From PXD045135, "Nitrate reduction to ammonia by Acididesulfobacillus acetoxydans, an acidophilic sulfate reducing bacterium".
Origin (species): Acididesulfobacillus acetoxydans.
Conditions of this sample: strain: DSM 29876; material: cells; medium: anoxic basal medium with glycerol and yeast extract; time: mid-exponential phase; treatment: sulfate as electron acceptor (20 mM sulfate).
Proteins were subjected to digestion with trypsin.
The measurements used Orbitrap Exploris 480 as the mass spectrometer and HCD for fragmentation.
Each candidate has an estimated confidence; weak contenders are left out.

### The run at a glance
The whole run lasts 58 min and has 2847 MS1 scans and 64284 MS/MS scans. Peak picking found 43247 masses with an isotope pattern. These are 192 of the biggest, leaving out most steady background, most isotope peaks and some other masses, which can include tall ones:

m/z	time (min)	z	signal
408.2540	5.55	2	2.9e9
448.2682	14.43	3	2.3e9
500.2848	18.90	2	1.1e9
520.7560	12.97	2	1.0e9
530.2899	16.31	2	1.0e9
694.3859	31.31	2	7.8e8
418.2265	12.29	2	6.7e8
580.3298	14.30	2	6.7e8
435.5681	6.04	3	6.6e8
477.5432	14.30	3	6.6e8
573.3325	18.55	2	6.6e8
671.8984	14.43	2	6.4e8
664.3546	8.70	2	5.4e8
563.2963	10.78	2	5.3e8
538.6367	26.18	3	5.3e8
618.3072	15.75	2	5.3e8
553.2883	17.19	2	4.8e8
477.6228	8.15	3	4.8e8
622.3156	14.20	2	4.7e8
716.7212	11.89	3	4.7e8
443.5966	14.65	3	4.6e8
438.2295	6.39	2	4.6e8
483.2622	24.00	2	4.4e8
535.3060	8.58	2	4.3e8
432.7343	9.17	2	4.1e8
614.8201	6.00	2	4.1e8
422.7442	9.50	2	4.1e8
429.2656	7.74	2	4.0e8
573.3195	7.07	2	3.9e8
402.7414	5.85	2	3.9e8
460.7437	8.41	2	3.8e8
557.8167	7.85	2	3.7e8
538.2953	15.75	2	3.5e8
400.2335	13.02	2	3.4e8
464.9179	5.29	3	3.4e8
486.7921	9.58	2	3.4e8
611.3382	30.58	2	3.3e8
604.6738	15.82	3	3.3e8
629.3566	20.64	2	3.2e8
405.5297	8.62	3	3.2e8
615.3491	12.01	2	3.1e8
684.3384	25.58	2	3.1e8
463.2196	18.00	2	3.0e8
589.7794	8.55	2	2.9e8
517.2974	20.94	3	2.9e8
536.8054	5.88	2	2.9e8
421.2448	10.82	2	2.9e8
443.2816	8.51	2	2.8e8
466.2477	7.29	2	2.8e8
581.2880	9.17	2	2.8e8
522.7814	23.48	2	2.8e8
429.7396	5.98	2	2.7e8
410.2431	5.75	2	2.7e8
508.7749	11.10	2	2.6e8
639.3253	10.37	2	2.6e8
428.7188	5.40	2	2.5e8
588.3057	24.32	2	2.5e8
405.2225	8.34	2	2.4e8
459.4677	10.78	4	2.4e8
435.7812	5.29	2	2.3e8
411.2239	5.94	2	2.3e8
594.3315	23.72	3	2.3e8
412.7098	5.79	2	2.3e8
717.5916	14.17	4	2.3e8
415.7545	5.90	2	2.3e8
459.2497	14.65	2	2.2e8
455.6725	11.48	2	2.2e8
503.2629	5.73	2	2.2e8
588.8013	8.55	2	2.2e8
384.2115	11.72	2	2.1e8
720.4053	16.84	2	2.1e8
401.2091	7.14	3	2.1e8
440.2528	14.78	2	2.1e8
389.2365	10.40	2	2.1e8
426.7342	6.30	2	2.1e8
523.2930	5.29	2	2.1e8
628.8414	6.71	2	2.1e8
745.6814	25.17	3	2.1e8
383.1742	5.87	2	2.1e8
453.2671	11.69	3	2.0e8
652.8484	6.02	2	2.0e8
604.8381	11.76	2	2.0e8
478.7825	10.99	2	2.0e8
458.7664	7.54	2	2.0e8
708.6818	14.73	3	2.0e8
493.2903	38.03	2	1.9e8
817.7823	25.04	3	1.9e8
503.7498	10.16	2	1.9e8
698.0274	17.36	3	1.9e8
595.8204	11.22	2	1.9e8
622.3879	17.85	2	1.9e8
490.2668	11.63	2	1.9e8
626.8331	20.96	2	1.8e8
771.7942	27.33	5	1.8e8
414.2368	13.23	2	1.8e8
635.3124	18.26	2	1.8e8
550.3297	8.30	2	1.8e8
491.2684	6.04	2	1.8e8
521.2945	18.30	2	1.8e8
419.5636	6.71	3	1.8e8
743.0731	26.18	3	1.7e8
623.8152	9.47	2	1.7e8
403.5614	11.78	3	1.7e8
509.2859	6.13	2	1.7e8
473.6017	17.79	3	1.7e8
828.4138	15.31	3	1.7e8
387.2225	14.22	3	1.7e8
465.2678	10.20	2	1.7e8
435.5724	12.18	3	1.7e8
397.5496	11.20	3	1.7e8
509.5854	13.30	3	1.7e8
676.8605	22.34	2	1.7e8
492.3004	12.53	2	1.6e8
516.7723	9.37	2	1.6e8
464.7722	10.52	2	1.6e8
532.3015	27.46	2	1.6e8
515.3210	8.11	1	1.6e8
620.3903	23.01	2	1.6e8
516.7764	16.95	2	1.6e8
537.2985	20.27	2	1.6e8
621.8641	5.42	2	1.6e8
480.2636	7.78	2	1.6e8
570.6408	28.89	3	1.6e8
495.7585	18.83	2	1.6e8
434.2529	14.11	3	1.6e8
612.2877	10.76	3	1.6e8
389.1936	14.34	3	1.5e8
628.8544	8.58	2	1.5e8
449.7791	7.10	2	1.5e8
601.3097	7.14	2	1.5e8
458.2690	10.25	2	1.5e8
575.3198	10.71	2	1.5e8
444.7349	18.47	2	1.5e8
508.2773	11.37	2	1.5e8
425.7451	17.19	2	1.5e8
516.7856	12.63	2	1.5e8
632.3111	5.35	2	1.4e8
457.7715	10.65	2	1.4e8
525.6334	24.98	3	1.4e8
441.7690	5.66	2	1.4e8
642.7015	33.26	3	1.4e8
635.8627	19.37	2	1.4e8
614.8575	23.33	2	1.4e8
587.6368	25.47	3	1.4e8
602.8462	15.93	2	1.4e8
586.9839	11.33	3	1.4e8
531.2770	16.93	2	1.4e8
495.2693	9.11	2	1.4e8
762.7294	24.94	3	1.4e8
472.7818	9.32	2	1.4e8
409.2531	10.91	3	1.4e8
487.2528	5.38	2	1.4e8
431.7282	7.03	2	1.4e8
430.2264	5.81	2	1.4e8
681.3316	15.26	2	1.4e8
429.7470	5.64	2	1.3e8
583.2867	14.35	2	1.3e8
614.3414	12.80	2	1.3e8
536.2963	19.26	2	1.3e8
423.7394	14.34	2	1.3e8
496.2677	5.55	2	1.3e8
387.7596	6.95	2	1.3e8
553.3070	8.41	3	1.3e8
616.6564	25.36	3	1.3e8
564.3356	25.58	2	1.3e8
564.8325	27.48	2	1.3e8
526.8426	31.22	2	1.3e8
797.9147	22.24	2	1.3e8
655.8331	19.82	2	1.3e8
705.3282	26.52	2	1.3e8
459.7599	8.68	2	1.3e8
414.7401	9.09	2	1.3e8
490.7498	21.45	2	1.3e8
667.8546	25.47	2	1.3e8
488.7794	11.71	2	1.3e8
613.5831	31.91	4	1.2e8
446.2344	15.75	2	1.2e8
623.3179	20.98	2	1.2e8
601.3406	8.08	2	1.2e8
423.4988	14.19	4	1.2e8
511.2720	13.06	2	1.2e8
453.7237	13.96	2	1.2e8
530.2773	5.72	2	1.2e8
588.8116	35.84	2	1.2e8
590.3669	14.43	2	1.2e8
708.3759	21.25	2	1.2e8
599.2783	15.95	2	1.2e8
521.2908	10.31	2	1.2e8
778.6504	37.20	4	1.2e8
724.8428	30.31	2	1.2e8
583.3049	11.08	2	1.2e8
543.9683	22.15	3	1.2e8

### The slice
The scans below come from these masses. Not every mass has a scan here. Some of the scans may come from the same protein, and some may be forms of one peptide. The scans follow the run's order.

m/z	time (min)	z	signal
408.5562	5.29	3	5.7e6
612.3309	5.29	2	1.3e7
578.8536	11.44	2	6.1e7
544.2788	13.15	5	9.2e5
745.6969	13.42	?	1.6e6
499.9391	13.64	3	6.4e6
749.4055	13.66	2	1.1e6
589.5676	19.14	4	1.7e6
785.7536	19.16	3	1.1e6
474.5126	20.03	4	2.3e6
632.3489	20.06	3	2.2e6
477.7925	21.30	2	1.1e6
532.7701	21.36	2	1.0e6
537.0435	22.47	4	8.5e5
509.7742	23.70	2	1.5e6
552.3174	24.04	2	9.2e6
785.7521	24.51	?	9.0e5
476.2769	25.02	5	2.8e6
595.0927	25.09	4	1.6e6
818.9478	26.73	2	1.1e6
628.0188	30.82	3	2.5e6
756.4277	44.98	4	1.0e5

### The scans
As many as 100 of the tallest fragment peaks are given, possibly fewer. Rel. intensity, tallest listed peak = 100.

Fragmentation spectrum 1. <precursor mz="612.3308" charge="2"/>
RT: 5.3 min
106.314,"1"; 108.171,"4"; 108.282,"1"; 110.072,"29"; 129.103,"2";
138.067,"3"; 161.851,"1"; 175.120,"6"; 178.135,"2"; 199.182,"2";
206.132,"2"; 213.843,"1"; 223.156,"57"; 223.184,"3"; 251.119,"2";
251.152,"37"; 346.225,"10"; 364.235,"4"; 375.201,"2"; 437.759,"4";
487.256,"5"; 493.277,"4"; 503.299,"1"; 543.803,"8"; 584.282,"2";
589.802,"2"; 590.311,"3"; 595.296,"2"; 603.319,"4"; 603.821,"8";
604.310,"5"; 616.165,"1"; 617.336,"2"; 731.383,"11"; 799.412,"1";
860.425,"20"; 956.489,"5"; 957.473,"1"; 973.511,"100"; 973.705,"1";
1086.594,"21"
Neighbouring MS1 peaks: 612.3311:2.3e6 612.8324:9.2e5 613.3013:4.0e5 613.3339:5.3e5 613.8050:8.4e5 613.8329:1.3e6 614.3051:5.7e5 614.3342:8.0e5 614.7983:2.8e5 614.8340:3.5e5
Putative peptide: HILENNKAER (secure)
Source protein: Sporulation transcriptional regulator SpoIIID (DEACI_0347, A0A8S0X326)
Labelled peaks: imm(H) at 110.072, y1 at 175.120, a2 at 223.156, b2 at 251.152, b3-H2O at 346.225, b3 at 364.235, y3 at 375.201, y8 2+ at 487.256, b4 at 493.277, y4 at 503.299, y9 2+ at 543.803, precursor-H2O 2+ at 603.319, precursor-NH3 2+ at 603.821, y5 at 617.336, y6 at 731.383, y7 at 860.425, y8-NH3 at 956.489, y8 at 973.511, y9 at 1086.594

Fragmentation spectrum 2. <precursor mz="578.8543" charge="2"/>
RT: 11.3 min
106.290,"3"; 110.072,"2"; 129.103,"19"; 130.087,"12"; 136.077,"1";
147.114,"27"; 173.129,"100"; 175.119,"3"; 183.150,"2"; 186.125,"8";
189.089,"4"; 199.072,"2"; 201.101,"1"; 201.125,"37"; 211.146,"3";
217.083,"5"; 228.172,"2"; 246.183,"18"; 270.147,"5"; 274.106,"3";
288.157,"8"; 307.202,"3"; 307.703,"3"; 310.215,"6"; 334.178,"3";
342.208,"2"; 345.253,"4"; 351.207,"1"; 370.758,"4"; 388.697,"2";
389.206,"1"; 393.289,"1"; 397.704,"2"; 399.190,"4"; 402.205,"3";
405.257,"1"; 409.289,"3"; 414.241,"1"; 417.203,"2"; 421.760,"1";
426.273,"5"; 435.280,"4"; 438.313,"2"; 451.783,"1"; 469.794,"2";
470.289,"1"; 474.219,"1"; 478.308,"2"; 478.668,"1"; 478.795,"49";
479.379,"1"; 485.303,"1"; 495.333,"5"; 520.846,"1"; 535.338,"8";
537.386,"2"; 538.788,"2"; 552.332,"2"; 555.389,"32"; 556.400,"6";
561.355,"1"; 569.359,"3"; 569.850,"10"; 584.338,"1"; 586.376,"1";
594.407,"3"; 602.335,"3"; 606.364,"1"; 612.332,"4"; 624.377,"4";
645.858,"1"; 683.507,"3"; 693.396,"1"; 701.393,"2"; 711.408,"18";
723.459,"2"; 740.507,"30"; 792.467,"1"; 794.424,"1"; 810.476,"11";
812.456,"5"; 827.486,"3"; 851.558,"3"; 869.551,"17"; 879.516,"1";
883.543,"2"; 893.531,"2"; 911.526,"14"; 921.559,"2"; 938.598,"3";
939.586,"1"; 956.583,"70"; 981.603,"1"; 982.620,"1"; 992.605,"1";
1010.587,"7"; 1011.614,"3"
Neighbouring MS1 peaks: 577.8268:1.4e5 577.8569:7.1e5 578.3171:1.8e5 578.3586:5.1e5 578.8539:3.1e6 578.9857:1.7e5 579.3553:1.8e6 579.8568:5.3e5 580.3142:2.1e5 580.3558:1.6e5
Putative peptide: SLSEGKPLVVK (secure)
Source protein: Tyrosine--tRNA ligase (tyrS, A0A8S0XV30)
Labelled peaks: y1-H2O at 129.103, y1-NH3 at 130.087, y1 at 147.114, a2 at 173.129, PL-CO internal at 183.150, GK internal at 186.125, SE-CO internal at 189.089, SE-H2O internal at 199.072, b2 at 201.125, PL internal at 211.146, SE internal at 217.083, y2-H2O at 228.172, y2 at 246.183, b3-H2O at 270.147, SEG internal at 274.106, b3 at 288.157, PLV internal at 310.215, y3 at 345.253, y7 2+ at 370.758, a4 at 389.206, b4-H2O at 399.190, b4 at 417.203, y8-H2O 2+ at 426.273, y8 2+ at 435.280, KPLV internal at 438.313, y9-H2O 2+ at 469.794, b5 at 474.219, y9 2+ at 478.795, y10 2+ at 535.338, y5 at 555.389, precursor-H2O 2+ at 569.850, y7 at 740.507, b8 at 812.456, y8 at 869.551, b9 at 911.526, y9 at 956.583, b10 at 1010.587

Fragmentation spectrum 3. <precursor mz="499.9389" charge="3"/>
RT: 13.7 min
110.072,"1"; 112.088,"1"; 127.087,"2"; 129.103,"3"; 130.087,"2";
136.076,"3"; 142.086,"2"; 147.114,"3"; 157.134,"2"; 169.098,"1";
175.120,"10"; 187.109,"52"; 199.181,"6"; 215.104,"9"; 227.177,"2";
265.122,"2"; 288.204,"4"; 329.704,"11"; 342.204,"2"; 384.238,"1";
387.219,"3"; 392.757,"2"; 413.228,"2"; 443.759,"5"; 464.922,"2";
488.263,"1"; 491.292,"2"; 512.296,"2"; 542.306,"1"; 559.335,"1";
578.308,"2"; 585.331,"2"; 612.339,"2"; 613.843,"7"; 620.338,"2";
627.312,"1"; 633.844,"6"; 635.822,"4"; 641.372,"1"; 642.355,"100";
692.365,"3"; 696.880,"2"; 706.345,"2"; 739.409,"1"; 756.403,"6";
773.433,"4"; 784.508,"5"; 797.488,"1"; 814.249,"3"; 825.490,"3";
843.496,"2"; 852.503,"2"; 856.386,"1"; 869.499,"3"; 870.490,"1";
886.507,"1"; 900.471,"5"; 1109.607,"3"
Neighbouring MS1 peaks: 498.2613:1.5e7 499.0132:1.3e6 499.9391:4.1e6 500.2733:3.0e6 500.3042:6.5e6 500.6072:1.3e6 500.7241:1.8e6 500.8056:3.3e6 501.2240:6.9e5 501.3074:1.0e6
Putative peptide: DVGGLRPYQVTHR (secure)
Source protein: ABC transporter (DEACI_0432, A0A8S0VVM5)
Labelled peaks: imm(H) at 110.072, imm(R-NH3) at 112.088, imm(Y) at 136.076, y1 at 175.120, a2 at 187.109, b2 at 215.104, GGLR internal at 384.238, y3 at 413.228, y4 at 512.296, y9 2+ at 585.331, y10 2+ at 613.843, y11-NH3 2+ at 633.844, y11 2+ at 642.355, y7 at 900.471

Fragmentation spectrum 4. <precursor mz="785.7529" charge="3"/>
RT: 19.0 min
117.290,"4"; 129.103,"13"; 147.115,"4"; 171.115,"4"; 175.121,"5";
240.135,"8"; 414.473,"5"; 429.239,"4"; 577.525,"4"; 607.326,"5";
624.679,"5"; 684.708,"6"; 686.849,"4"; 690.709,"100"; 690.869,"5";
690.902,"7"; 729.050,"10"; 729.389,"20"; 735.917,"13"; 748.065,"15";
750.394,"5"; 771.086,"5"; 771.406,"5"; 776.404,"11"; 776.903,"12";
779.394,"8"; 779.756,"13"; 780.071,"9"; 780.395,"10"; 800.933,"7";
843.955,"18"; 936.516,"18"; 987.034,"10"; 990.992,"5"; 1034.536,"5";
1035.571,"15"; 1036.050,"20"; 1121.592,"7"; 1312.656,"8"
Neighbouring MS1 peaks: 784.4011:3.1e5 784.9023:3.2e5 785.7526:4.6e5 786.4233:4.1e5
Putative peptide: IGDPTGKSETRKPMTPEELLR (secure)
Source protein: Tyrosine--tRNA ligase (tyrS, A0A8S0XV30)
Labelled peaks: b2 at 171.115, y1 at 175.121, y18 3+ at 690.709, y12 2+ at 735.917, y20 3+ at 748.065, precursor-H2O 3+ at 779.756, y14 2+ at 843.955, y16 2+ at 936.516, y17 2+ at 987.034, b19 2+ at 1034.536, y18 2+ at 1035.571, y20 2+ at 1121.592

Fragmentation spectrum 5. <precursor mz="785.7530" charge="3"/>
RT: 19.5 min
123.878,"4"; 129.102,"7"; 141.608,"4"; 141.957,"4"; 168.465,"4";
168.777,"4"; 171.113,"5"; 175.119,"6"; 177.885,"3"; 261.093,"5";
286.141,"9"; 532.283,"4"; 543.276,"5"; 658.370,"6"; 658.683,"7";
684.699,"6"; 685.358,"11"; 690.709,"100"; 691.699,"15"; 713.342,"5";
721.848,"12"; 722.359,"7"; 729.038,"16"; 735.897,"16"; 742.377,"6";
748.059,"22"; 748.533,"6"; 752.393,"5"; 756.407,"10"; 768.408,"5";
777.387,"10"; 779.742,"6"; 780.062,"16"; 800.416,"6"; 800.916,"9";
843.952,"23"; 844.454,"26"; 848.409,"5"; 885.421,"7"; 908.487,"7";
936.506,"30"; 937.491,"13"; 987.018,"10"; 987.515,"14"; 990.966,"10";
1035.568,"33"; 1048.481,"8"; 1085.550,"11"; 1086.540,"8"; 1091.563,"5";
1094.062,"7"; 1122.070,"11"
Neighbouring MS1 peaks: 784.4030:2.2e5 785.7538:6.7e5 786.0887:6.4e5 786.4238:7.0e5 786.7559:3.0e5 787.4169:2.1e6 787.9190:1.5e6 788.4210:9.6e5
The same precursor as scan 4. The peaks in common include scan 4's b2, y1, y14 2+, y16 2+, y17 2+, y18 2+, y18 3+ and y20 3+.
Putative peptide: IGDPTGKSETRKPMTPEELLR (probable)
Source protein: Tyrosine--tRNA ligase (tyrS, A0A8S0XV30)
Labelled peaks: b2 at 171.113, y1 at 175.119, b3 at 286.141, y18 3+ at 690.709, y12 2+ at 735.897, y20 3+ at 748.059, precursor-H2O 3+ at 779.742, precursor-NH3 3+ at 780.062, b15 2+ at 800.416, b15 2+ 13C at 800.916, y14 2+ at 843.952, y14 2+ 13C at 844.454, b9 at 885.421, y16 2+ at 936.506, y17 2+ at 987.018, y17 2+ 13C at 987.515, y18 2+ at 1035.568, y9 at 1085.550

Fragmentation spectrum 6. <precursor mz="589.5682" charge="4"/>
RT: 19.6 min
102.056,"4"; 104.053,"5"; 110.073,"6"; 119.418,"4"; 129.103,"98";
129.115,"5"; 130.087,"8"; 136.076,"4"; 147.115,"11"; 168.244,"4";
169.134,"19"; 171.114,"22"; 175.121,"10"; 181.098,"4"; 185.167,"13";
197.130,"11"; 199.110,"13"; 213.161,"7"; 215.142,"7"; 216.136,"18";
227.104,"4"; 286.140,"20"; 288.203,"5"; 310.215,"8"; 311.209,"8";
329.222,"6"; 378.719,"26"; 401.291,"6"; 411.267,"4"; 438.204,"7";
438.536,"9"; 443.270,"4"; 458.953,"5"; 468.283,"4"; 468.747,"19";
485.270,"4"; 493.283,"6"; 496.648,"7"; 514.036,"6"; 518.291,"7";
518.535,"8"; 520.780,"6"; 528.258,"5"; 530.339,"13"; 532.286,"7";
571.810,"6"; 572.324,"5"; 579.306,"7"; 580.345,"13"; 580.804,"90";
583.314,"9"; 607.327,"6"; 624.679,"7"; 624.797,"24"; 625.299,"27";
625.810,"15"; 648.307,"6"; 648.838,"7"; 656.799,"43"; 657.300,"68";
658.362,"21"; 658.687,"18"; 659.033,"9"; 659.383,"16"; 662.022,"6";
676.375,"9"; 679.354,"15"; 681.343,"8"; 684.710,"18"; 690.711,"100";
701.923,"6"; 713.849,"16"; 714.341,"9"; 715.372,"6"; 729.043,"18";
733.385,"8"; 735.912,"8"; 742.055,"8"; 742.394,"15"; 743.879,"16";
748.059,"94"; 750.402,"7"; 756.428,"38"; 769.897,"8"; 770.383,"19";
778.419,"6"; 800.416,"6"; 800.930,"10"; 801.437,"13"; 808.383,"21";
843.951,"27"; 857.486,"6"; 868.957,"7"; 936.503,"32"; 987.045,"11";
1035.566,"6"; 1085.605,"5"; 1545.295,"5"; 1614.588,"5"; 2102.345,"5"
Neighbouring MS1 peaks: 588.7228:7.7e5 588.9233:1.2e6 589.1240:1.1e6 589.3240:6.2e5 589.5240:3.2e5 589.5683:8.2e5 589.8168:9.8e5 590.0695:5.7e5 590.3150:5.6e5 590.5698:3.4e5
Same neutral mass as scan 5, at another charge and at about the same time. The peaks in common include scan 5's b15 2+, y1, y12 2+, y14 2+, y16 2+, y18 2+, y18 3+ and y20 3+.
Putative peptide: IGDPTGKSETRKPMTPEELLR (secure)
Source protein: Tyrosine--tRNA ligase (tyrS, A0A8S0XV30)
Labelled peaks: imm(E) at 102.056, imm(M) at 104.053, imm(R) at 129.115, b2 at 171.114, y1 at 175.121, b3 at 286.140, y2 at 288.203, y6 2+ at 378.719, y3 at 401.291, y4 at 530.339, y10 2+ at 607.327, y16 3+ at 624.679, y17 3+ at 658.362, y5 at 659.383, y11-H2O 2+ at 676.375, y18 3+ at 690.711, y19 3+ at 729.043, y12 2+ at 735.912, y20 3+ at 748.059, y6 at 756.428, b15 2+ at 800.416, y14 2+ at 843.951, y7 at 857.486, y16 2+ at 936.503, y17 2+ at 987.045, y18 2+ at 1035.566

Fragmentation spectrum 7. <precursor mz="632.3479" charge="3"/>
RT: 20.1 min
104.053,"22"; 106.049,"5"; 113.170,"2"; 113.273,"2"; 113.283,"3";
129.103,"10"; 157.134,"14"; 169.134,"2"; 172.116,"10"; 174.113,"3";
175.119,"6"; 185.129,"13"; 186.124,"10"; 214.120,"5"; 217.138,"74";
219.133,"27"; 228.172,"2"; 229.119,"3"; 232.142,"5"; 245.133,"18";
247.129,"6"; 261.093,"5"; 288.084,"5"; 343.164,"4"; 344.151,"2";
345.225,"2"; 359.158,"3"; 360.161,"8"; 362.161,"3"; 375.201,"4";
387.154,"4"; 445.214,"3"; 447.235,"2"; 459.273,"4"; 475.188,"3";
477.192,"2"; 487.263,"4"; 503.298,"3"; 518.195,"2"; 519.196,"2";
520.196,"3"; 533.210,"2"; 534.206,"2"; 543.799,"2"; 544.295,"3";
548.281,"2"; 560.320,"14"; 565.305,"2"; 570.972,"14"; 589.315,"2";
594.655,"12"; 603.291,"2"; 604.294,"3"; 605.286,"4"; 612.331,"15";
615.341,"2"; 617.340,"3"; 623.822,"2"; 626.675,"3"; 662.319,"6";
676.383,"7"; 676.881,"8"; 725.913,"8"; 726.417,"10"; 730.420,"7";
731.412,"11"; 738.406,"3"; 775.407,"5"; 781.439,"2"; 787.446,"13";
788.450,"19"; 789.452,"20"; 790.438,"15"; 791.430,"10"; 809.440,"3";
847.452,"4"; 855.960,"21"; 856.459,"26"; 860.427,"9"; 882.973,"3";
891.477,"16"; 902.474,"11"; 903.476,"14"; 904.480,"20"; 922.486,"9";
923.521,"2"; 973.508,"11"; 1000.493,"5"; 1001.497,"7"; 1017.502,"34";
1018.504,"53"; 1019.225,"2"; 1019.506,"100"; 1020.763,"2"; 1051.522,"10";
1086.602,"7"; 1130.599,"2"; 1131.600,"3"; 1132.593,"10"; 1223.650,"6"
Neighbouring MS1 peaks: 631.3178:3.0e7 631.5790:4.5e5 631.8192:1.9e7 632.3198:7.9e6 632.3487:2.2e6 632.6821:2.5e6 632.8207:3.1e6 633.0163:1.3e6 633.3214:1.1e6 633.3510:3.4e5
Relative to scan 1, this peptide measures about 671.37 Da heavier. Recurring here: that scan's y3, y4, y5, y7, y8, y8 2+, y9 and y9 2+.
Putative peptide: LAMEVKHILENNKAER (secure)
Source protein: Sporulation transcriptional regulator SpoIIID (DEACI_0347, A0A8S0X326)
Labelled peaks: imm(M) at 104.053, a2 at 157.134, y1 at 175.119, b2 at 185.129, y3 at 375.201, b4 at 445.214, y8 2+ at 487.263, y4 at 503.298, y9 2+ at 543.799, y9 2+ 13C at 544.295, y14 3+ at 570.972, y15 3+ at 594.655, y10 2+ at 612.331, y5 at 617.340, precursor-NH3 3+ at 626.675, y11 2+ at 676.383, y11 2+ 13C at 676.881, y12 2+ at 725.913, y12 2+ 13C at 726.417, y13-H2O 2+ at 781.439, b14-H2O 2+ at 787.446, y13 2+ at 790.438, b7-H2O at 791.430, b7 at 809.440, y14-NH3 2+ at 847.452, y14 2+ at 855.960, y14 2+ 13C at 856.459, y7 at 860.427, y15-NH3 2+ at 882.973, y15 2+ at 891.477, y8 at 973.508, y9 at 1086.602, y10 at 1223.650
Likely also present: MIDDGVATNLGR, charge 2, m/z 631.32; its peaks: y2 at 232.142, b2 at 245.133, y3 at 345.225, b3 at 360.161, y4 at 459.273, b4 at 475.188, y5 at 560.320, y7 at 730.420, y9 at 902.474, y10 at 1017.502

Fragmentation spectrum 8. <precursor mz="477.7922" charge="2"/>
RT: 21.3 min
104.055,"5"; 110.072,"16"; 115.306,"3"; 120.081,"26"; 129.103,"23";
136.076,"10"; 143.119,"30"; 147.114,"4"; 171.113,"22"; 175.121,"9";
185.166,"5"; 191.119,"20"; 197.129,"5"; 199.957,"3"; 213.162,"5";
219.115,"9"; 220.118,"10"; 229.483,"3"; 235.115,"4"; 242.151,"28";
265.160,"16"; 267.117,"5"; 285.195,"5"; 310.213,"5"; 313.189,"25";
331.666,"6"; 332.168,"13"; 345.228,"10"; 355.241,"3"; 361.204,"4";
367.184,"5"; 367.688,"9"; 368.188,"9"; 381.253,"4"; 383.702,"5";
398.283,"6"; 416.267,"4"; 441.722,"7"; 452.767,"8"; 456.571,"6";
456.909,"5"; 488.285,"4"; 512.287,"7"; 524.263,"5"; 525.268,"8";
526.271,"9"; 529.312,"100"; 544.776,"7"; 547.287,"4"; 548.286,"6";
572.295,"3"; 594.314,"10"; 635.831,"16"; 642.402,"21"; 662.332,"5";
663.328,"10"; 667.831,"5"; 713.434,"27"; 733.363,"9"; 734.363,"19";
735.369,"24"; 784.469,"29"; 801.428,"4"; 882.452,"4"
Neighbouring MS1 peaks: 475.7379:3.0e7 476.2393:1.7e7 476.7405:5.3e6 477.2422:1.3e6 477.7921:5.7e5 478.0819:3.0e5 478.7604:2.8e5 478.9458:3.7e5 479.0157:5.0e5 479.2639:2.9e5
Putative peptide: GLAALPGVTR (secure)
Source protein: Molybdopterin molybdenumtransferase (DEACI_1572, A0A8S0W7M0)
Labelled peaks: a2 at 143.119, b2 at 171.113, y1 at 175.121, b3 at 242.151, y5 2+ at 265.160, a4 at 285.195, b4 at 313.189, y5-NH3 at 512.287, y5 at 529.312, y6 at 642.402, y7 at 713.434, y8 at 784.469

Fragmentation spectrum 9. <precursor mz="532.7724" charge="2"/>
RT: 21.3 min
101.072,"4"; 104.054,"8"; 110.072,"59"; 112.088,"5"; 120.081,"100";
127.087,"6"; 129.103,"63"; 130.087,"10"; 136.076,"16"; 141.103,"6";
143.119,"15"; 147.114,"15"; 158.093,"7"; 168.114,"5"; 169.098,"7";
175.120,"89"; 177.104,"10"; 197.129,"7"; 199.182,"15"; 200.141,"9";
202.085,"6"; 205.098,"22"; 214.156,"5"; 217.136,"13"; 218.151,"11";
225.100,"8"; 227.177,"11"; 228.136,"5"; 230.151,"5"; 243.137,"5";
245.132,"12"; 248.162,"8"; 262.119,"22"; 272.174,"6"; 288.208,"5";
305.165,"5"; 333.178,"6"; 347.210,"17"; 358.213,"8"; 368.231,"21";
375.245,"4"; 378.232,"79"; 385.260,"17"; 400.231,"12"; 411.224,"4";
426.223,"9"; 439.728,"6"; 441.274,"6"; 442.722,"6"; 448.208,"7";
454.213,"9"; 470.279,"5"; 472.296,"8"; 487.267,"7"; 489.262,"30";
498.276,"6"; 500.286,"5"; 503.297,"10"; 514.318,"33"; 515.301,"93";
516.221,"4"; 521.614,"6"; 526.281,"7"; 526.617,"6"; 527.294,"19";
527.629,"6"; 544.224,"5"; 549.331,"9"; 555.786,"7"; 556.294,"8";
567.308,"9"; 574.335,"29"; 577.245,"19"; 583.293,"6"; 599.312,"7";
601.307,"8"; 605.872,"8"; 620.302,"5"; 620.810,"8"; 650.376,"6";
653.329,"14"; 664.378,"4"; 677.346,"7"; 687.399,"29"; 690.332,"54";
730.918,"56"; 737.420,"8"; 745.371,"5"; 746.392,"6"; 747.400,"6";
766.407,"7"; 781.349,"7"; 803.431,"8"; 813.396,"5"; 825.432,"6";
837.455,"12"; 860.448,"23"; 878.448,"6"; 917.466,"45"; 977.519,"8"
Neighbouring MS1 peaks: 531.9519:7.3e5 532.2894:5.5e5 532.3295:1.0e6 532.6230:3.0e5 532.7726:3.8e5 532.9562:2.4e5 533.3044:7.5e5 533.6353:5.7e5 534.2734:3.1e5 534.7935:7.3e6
Putative peptide: FGGILEDDAK (secure)
Source protein: Molybdopterin molybdenumtransferase (DEACI_1572, A0A8S0W7M0)
Labelled peaks: imm(F) at 120.081, y1-H2O at 129.103, y1-NH3 at 130.087, y1 at 147.114, a2 at 177.104, y2-H2O at 200.141, b2 at 205.098, y2 at 218.151, GGI internal at 228.136, b3 at 262.119, y3 at 333.178, y4 at 448.208, b5-H2O at 470.279, y5 at 577.245, b6-H2O at 599.312, y6 at 690.332, y7 at 803.431, y8 at 860.448, y9 at 917.466

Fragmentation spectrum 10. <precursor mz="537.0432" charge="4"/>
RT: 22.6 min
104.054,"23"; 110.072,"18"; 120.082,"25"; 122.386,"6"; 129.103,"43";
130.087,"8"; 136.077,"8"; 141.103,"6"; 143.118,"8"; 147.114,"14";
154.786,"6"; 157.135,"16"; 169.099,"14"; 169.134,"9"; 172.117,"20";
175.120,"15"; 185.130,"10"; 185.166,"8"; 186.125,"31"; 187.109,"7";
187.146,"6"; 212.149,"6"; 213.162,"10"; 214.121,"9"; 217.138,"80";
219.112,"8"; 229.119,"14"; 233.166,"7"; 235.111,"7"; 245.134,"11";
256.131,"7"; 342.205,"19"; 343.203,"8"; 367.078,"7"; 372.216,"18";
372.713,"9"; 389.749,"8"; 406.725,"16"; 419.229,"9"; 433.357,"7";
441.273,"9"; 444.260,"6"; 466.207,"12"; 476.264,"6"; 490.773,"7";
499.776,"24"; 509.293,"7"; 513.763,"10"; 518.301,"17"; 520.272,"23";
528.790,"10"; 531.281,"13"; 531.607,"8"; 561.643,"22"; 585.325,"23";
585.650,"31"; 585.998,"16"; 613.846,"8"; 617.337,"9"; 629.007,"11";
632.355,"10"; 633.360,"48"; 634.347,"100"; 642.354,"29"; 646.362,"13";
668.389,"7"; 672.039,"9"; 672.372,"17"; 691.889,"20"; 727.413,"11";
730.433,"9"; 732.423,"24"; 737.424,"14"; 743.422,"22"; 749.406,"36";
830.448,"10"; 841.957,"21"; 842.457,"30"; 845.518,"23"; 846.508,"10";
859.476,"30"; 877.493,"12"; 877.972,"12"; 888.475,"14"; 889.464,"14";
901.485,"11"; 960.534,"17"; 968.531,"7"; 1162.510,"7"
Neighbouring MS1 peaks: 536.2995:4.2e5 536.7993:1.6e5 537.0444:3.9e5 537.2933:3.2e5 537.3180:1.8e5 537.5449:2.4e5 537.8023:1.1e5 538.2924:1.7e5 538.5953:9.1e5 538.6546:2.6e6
Against scan 3, this peptide measures about 647.35 Da heavier. Recurring here: scan 3's y1, y9 2+, y10 2+ and y11 2+.
Putative peptide: MIFAGKDVGGLRPYQVTHR (secure)
Source protein: ABC transporter (DEACI_0432, A0A8S0VVM5)
Labelled peaks: imm(M) at 104.054, imm(H) at 110.072, imm(F) at 120.082, imm(Y) at 136.077, y1 at 175.120, y5 3+ at 214.121, a2 at 217.138, b2 at 245.134, y8-NH3 2+ at 520.272, y8 2+ at 528.790, y15 3+ at 561.643, y9 2+ at 585.325, y10 2+ at 613.846, y17 3+ at 634.347, y11 2+ at 642.354, y18 3+ at 672.039, y18 3+ 13C at 672.372, y12 2+ at 691.889, y13 2+ at 749.406, y15 2+ at 841.957, y15 2+ 13C at 842.457, y16 2+ at 877.493

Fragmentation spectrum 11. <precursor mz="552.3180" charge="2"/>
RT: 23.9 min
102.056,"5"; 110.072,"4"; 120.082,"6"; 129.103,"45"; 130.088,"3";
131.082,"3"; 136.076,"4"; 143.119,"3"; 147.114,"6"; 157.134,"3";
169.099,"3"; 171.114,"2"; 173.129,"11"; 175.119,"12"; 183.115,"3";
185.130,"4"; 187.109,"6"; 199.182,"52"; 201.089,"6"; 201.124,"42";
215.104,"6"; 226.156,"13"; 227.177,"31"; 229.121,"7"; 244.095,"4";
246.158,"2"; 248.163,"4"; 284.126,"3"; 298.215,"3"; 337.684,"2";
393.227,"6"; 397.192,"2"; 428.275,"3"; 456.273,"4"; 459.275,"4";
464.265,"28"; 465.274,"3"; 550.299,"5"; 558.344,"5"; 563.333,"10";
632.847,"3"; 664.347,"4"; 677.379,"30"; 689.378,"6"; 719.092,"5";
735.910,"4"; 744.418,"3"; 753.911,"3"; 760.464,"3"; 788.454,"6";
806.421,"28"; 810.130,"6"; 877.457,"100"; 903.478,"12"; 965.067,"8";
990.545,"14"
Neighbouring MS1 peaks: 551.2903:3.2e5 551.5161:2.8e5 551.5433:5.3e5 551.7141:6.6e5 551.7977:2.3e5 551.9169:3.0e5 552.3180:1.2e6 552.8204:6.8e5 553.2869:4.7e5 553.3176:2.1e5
Putative peptide: LLAENVAFAR (secure)
Source protein: 5-methylthioadenosine/S-adenosylhomocysteine deaminase (DEACI_1358, A0A8S0X4R7)
Labelled peaks: imm(E) at 102.056, imm(F) at 120.082, VA-CO internal at 143.119, LA-CO internal at 157.134, VA internal at 171.114, y1 at 175.119, LA internal at 185.130, a2 at 199.182, AE internal at 201.089, b2 at 227.177, EN internal at 244.095, y2 at 246.158, b3 at 298.215, y3 at 393.227, y4 at 464.265, y5 at 563.333, y6 at 677.379, y7 at 806.421, y8 at 877.457, y9 at 990.545

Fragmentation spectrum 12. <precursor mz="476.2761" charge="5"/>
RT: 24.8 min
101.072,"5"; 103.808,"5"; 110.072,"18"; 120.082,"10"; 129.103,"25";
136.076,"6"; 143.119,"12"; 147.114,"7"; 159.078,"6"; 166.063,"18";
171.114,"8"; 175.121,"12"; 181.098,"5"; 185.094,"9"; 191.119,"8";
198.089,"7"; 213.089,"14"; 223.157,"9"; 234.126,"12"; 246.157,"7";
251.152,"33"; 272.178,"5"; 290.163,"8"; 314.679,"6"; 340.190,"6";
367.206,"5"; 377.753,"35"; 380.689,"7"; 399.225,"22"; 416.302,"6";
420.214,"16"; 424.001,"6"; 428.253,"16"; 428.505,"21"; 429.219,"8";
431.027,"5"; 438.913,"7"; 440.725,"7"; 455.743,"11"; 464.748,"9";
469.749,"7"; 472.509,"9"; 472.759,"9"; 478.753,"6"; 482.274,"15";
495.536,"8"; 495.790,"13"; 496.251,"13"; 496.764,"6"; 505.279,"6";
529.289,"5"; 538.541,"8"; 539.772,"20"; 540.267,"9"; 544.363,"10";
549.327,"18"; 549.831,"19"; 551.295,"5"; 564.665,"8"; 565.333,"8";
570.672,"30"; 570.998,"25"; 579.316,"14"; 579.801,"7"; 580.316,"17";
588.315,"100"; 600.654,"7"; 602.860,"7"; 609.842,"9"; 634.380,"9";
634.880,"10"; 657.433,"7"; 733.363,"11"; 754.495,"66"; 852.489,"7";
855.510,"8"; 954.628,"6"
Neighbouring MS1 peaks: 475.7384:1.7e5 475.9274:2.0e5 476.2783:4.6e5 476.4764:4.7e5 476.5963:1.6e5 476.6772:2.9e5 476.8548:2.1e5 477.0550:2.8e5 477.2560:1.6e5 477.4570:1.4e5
Putative peptide: LGLDPTAPDVHLGHTVPLQKLR (probable)
Source protein: Tyrosine--tRNA ligase (tyrS, A0A8S0XV30)
Labelled peaks: imm(Q) at 101.072, imm(H) at 110.072, a2 at 143.119, b2 at 171.114, y1 at 175.121, y6 2+ at 377.753, b4 at 399.225, y3 at 416.302, y4 at 544.363, y15 3+ at 570.672, b6-H2O at 579.316, y5 at 657.433, y6 at 754.495, y15 2+ at 855.510, y8 at 954.628

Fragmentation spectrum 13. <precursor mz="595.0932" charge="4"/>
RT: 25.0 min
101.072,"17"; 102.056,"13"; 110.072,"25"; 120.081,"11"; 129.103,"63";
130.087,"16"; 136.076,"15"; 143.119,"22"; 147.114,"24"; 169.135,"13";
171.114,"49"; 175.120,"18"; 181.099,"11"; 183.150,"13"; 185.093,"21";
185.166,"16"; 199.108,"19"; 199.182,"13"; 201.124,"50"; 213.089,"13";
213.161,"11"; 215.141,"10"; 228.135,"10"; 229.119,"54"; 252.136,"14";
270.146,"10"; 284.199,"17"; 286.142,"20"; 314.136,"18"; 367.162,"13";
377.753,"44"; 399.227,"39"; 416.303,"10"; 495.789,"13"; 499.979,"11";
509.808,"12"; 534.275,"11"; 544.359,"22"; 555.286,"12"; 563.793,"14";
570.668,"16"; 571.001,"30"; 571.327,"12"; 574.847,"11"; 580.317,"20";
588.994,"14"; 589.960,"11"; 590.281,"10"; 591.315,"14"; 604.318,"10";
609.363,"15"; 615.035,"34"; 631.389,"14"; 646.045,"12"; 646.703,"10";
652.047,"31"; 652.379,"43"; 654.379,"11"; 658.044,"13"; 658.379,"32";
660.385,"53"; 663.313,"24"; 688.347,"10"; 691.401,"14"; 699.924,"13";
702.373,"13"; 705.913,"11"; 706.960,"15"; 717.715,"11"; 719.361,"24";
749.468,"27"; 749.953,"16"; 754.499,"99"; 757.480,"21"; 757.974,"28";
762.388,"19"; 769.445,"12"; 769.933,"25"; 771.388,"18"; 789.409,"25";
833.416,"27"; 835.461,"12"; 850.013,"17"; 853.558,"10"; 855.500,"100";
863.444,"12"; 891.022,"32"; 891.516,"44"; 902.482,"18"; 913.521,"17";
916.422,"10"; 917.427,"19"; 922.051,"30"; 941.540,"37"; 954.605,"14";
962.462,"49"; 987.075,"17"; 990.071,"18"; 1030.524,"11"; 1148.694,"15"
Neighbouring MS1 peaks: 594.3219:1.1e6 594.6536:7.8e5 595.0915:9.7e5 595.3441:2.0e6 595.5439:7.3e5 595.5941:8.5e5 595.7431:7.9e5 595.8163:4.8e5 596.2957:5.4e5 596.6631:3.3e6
The same neutral mass as scan 12, in a different charge state and at about the same time. The peaks in common include scan 12's b4, y1, y3, y4, y6, y6 2+, y15 2+ and y15 3+.
Putative peptide: LGLDPTAPDVHLGHTVPLQKLR (secure)
Source protein: Tyrosine--tRNA ligase (tyrS, A0A8S0XV30)
Labelled peaks: imm(Q) at 101.072, imm(H) at 110.072, a2 at 143.119, b2 at 171.114, y1 at 175.120, PTA-H2O internal at 252.136, PTA internal at 270.146, b3 at 284.199, GLD internal at 286.142, DPT internal at 314.136, y6 2+ at 377.753, b4 at 399.227, y3 at 416.303, y13 3+ at 499.979, y4 at 544.359, y15 3+ at 570.668, y15 3+ 13C at 571.001, y10 2+ at 574.847, y11 2+ at 631.389, y18 3+ at 660.385, y12-NH3 2+ at 691.401, y12 2+ at 699.924, y13 2+ at 749.468, y6 at 754.499, y7 at 853.558, y15 2+ at 855.500, y16 2+ at 891.022, y16 2+ 13C at 891.516, y17 2+ at 941.540, y8 at 954.605, y18 2+ at 990.071, y10 at 1148.694

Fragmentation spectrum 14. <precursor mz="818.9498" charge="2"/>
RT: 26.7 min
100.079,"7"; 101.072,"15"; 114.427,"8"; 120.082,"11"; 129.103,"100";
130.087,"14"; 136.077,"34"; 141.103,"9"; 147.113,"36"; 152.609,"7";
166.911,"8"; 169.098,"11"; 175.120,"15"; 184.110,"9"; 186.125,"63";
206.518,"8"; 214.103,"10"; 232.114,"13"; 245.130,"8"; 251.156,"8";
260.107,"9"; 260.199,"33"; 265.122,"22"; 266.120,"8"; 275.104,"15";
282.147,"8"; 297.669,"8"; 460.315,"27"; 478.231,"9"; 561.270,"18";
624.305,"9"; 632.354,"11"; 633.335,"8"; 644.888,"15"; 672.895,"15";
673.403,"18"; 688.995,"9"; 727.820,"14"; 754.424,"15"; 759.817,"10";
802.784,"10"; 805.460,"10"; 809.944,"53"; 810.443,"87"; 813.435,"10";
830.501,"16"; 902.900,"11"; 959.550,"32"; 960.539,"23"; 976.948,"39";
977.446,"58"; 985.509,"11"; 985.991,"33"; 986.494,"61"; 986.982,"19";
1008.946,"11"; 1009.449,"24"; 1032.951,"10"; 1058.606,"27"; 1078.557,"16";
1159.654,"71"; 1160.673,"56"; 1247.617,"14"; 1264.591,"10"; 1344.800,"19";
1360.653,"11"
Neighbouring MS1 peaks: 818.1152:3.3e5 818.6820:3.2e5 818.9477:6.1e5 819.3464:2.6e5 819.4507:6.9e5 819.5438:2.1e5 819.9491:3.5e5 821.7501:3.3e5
Putative peptide: EYGKTVEEQLSILK (secure)
Source protein: Tyrosine--tRNA ligase (tyrS, A0A8S0XV30)
Labelled peaks: imm(Q) at 101.072, y1-H2O at 129.103, y1-NH3 at 130.087, imm(Y) at 136.077, y1 at 147.113, GK internal at 186.125, y2 at 260.199, a2 at 265.122, b2-H2O at 275.104, y4 at 460.315, b4 at 478.231, b5-H2O at 561.270, b11-NH3 2+ at 624.305, y12 2+ at 672.895, y13 2+ at 754.424, precursor-H2O 2+ at 809.944, precursor-NH3 2+ at 810.443, y7 at 830.501, y8 at 959.550, y9 at 1058.606, y10 at 1159.654, b11 at 1264.591, y12 at 1344.800, b12-NH3 at 1360.653

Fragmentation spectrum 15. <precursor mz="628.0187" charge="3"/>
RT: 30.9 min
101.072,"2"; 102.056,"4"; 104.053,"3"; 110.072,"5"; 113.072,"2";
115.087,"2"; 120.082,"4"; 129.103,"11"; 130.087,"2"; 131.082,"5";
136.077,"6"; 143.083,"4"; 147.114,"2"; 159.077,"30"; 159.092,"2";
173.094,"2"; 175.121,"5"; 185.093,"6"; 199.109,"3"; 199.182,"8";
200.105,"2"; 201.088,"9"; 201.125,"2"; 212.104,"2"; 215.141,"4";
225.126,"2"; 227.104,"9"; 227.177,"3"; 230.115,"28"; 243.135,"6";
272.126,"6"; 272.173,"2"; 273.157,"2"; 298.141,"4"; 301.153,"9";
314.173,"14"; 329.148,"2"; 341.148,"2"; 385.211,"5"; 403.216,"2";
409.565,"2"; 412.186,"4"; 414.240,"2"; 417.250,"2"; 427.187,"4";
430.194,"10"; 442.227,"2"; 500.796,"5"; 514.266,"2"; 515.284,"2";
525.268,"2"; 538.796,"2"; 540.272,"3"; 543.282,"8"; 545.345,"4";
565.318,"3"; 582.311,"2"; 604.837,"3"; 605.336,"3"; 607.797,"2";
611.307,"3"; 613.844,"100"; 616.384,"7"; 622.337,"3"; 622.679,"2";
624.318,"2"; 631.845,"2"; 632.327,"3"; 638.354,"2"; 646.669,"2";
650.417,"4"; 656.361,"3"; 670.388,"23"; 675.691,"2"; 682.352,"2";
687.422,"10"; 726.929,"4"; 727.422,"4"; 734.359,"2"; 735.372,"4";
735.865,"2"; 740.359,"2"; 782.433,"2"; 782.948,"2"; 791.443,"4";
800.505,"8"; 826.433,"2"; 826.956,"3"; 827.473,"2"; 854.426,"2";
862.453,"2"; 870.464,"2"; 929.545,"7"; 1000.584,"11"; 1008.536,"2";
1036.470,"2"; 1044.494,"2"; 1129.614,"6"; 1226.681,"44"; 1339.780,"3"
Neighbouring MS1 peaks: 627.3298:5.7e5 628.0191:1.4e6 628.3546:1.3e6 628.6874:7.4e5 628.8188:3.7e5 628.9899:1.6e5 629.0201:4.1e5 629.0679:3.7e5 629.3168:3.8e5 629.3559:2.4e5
Putative peptide: TGAAEIIPEAELAAKLER (secure)
Source protein: Tyrosine--tRNA ligase (tyrS, A0A8S0XV30)
Labelled peaks: imm(E) at 102.056, AA-CO internal at 115.087, a2 at 131.082, AA internal at 143.083, b2 at 159.077, AE-CO internal at 173.094, y1 at 175.121, PE-CO internal at 199.109, II-CO internal at 199.182, GAA internal at 200.105, AE internal at 201.088, b3-H2O at 212.104, EI-CO internal at 215.141, EI-H2O internal at 225.126, PE internal at 227.104, II internal at 227.177, b3 at 230.115, EI internal at 243.135, AAE internal at 272.126, a4 at 273.157, PEA internal at 298.141, b4 at 301.153, AEI internal at 314.173, GAAE internal at 329.148, AAEI internal at 385.211, b5-H2O at 412.186, y3 at 417.250, PEAE internal at 427.187, b5 at 430.194, y9 2+ at 500.796, a6 at 515.284, b6-H2O at 525.268, PEAEL internal at 540.272, b6 at 543.282, y4 at 545.345, y10 2+ at 565.318, y11-H2O 2+ at 604.837, y11-NH3 2+ at 605.336, PEAELA internal at 611.307, y11 2+ at 613.844, y5 at 616.384, precursor-NH3 3+ at 622.337, b7-H2O at 638.354, b7 at 656.361, y12 2+ at 670.388, y6 at 687.422, y13 2+ at 726.929, y14-NH3 2+ at 782.948, y14 2+ at 791.443, y7 at 800.505, y8 at 929.545, y9 at 1000.584, y10 at 1129.614, y11 at 1226.681, y12 at 1339.780

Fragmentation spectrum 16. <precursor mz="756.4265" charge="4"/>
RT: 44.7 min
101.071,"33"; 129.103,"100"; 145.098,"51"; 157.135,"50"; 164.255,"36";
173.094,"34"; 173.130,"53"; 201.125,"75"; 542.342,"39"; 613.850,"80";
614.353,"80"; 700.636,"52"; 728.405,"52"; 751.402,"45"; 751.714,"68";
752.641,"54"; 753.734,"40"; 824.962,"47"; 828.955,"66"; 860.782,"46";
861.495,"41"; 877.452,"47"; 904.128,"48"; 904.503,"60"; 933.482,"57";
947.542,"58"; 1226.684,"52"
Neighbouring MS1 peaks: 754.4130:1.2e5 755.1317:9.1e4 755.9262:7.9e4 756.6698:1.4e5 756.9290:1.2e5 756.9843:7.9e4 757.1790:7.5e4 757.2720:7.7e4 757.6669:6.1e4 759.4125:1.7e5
Putative peptide: TVEEQLSILKTGAAEIIPEAELAAKLER (uncertain)
Source protein: Tyrosine--tRNA ligase (tyrS, A0A8S0XV30), if the peptide is right
Labelled peaks: imm(Q) at 101.071, a2 at 173.130, b2 at 201.125, y11 2+ at 613.850, y11 2+ 13C at 614.353, b18 2+ at 947.542, y11 at 1226.684

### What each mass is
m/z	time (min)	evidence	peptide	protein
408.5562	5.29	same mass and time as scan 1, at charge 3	HILENNKAER	Sporulation transcriptional regulator SpoIIID (A0A8S0X326)
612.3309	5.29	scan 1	HILENNKAER	Sporulation transcriptional regulator SpoIIID (A0A8S0X326)
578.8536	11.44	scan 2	SLSEGKPLVVK	tyrS
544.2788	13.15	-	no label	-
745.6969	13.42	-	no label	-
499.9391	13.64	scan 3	DVGGLRPYQVTHR	ABC transporter (A0A8S0VVM5)
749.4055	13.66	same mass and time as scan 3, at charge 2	DVGGLRPYQVTHR	ABC transporter (A0A8S0VVM5)
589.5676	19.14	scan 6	IGDPTGKSETRKPMTPEELLR	tyrS
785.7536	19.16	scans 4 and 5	IGDPTGKSETRKPMTPEELLR	tyrS
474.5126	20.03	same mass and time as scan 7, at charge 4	LAMEVKHILENNKAER	Sporulation transcriptional regulator SpoIIID (A0A8S0X326)
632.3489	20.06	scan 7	LAMEVKHILENNKAER	Sporulation transcriptional regulator SpoIIID (A0A8S0X326)
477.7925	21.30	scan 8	GLAALPGVTR	Molybdopterin molybdenumtransferase (A0A8S0W7M0)
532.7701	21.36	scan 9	FGGILEDDAK	Molybdopterin molybdenumtransferase (A0A8S0W7M0)
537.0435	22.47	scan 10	MIFAGKDVGGLRPYQVTHR	ABC transporter (A0A8S0VVM5)
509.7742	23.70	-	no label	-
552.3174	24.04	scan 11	LLAENVAFAR	5-methylthioadenosine/S-adenosylhomocysteine deaminase (A0A8S0X4R7)
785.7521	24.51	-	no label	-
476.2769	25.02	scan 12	LGLDPTAPDVHLGHTVPLQKLR	tyrS
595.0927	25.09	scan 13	LGLDPTAPDVHLGHTVPLQKLR	tyrS
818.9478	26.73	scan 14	EYGKTVEEQLSILK	tyrS
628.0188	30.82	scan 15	TGAAEIIPEAELAAKLER	tyrS
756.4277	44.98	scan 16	TVEEQLSILKTGAAEIIPEAELAAKLER (uncertain)	tyrS, if the peptide is right

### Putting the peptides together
- Scans 1 and 7: 2 peptides of Sporulation transcriptional regulator SpoIIID (DEACI_0347, A0A8S0X326). These scans cover residues 52-67 of its 82 residues.
- Scans 2, 4, 5, 6, 12, 13, 14 and 15: 5 peptides of Tyrosine--tRNA ligase (tyrS, A0A8S0XV30). These scans cover residues 56-120 and 140-160 of its 463 residues. Scan 16 may belong here too.
- Scans 3 and 10: 2 peptides of ABC transporter (DEACI_0432, A0A8S0VVM5). These scans cover residues 59-77 of its 254 residues.
- Scans 8 and 9: 2 peptides of Molybdopterin molybdenumtransferase (DEACI_1572, A0A8S0W7M0). These scans cover residues 75-84 and 163-172 of its 293 residues.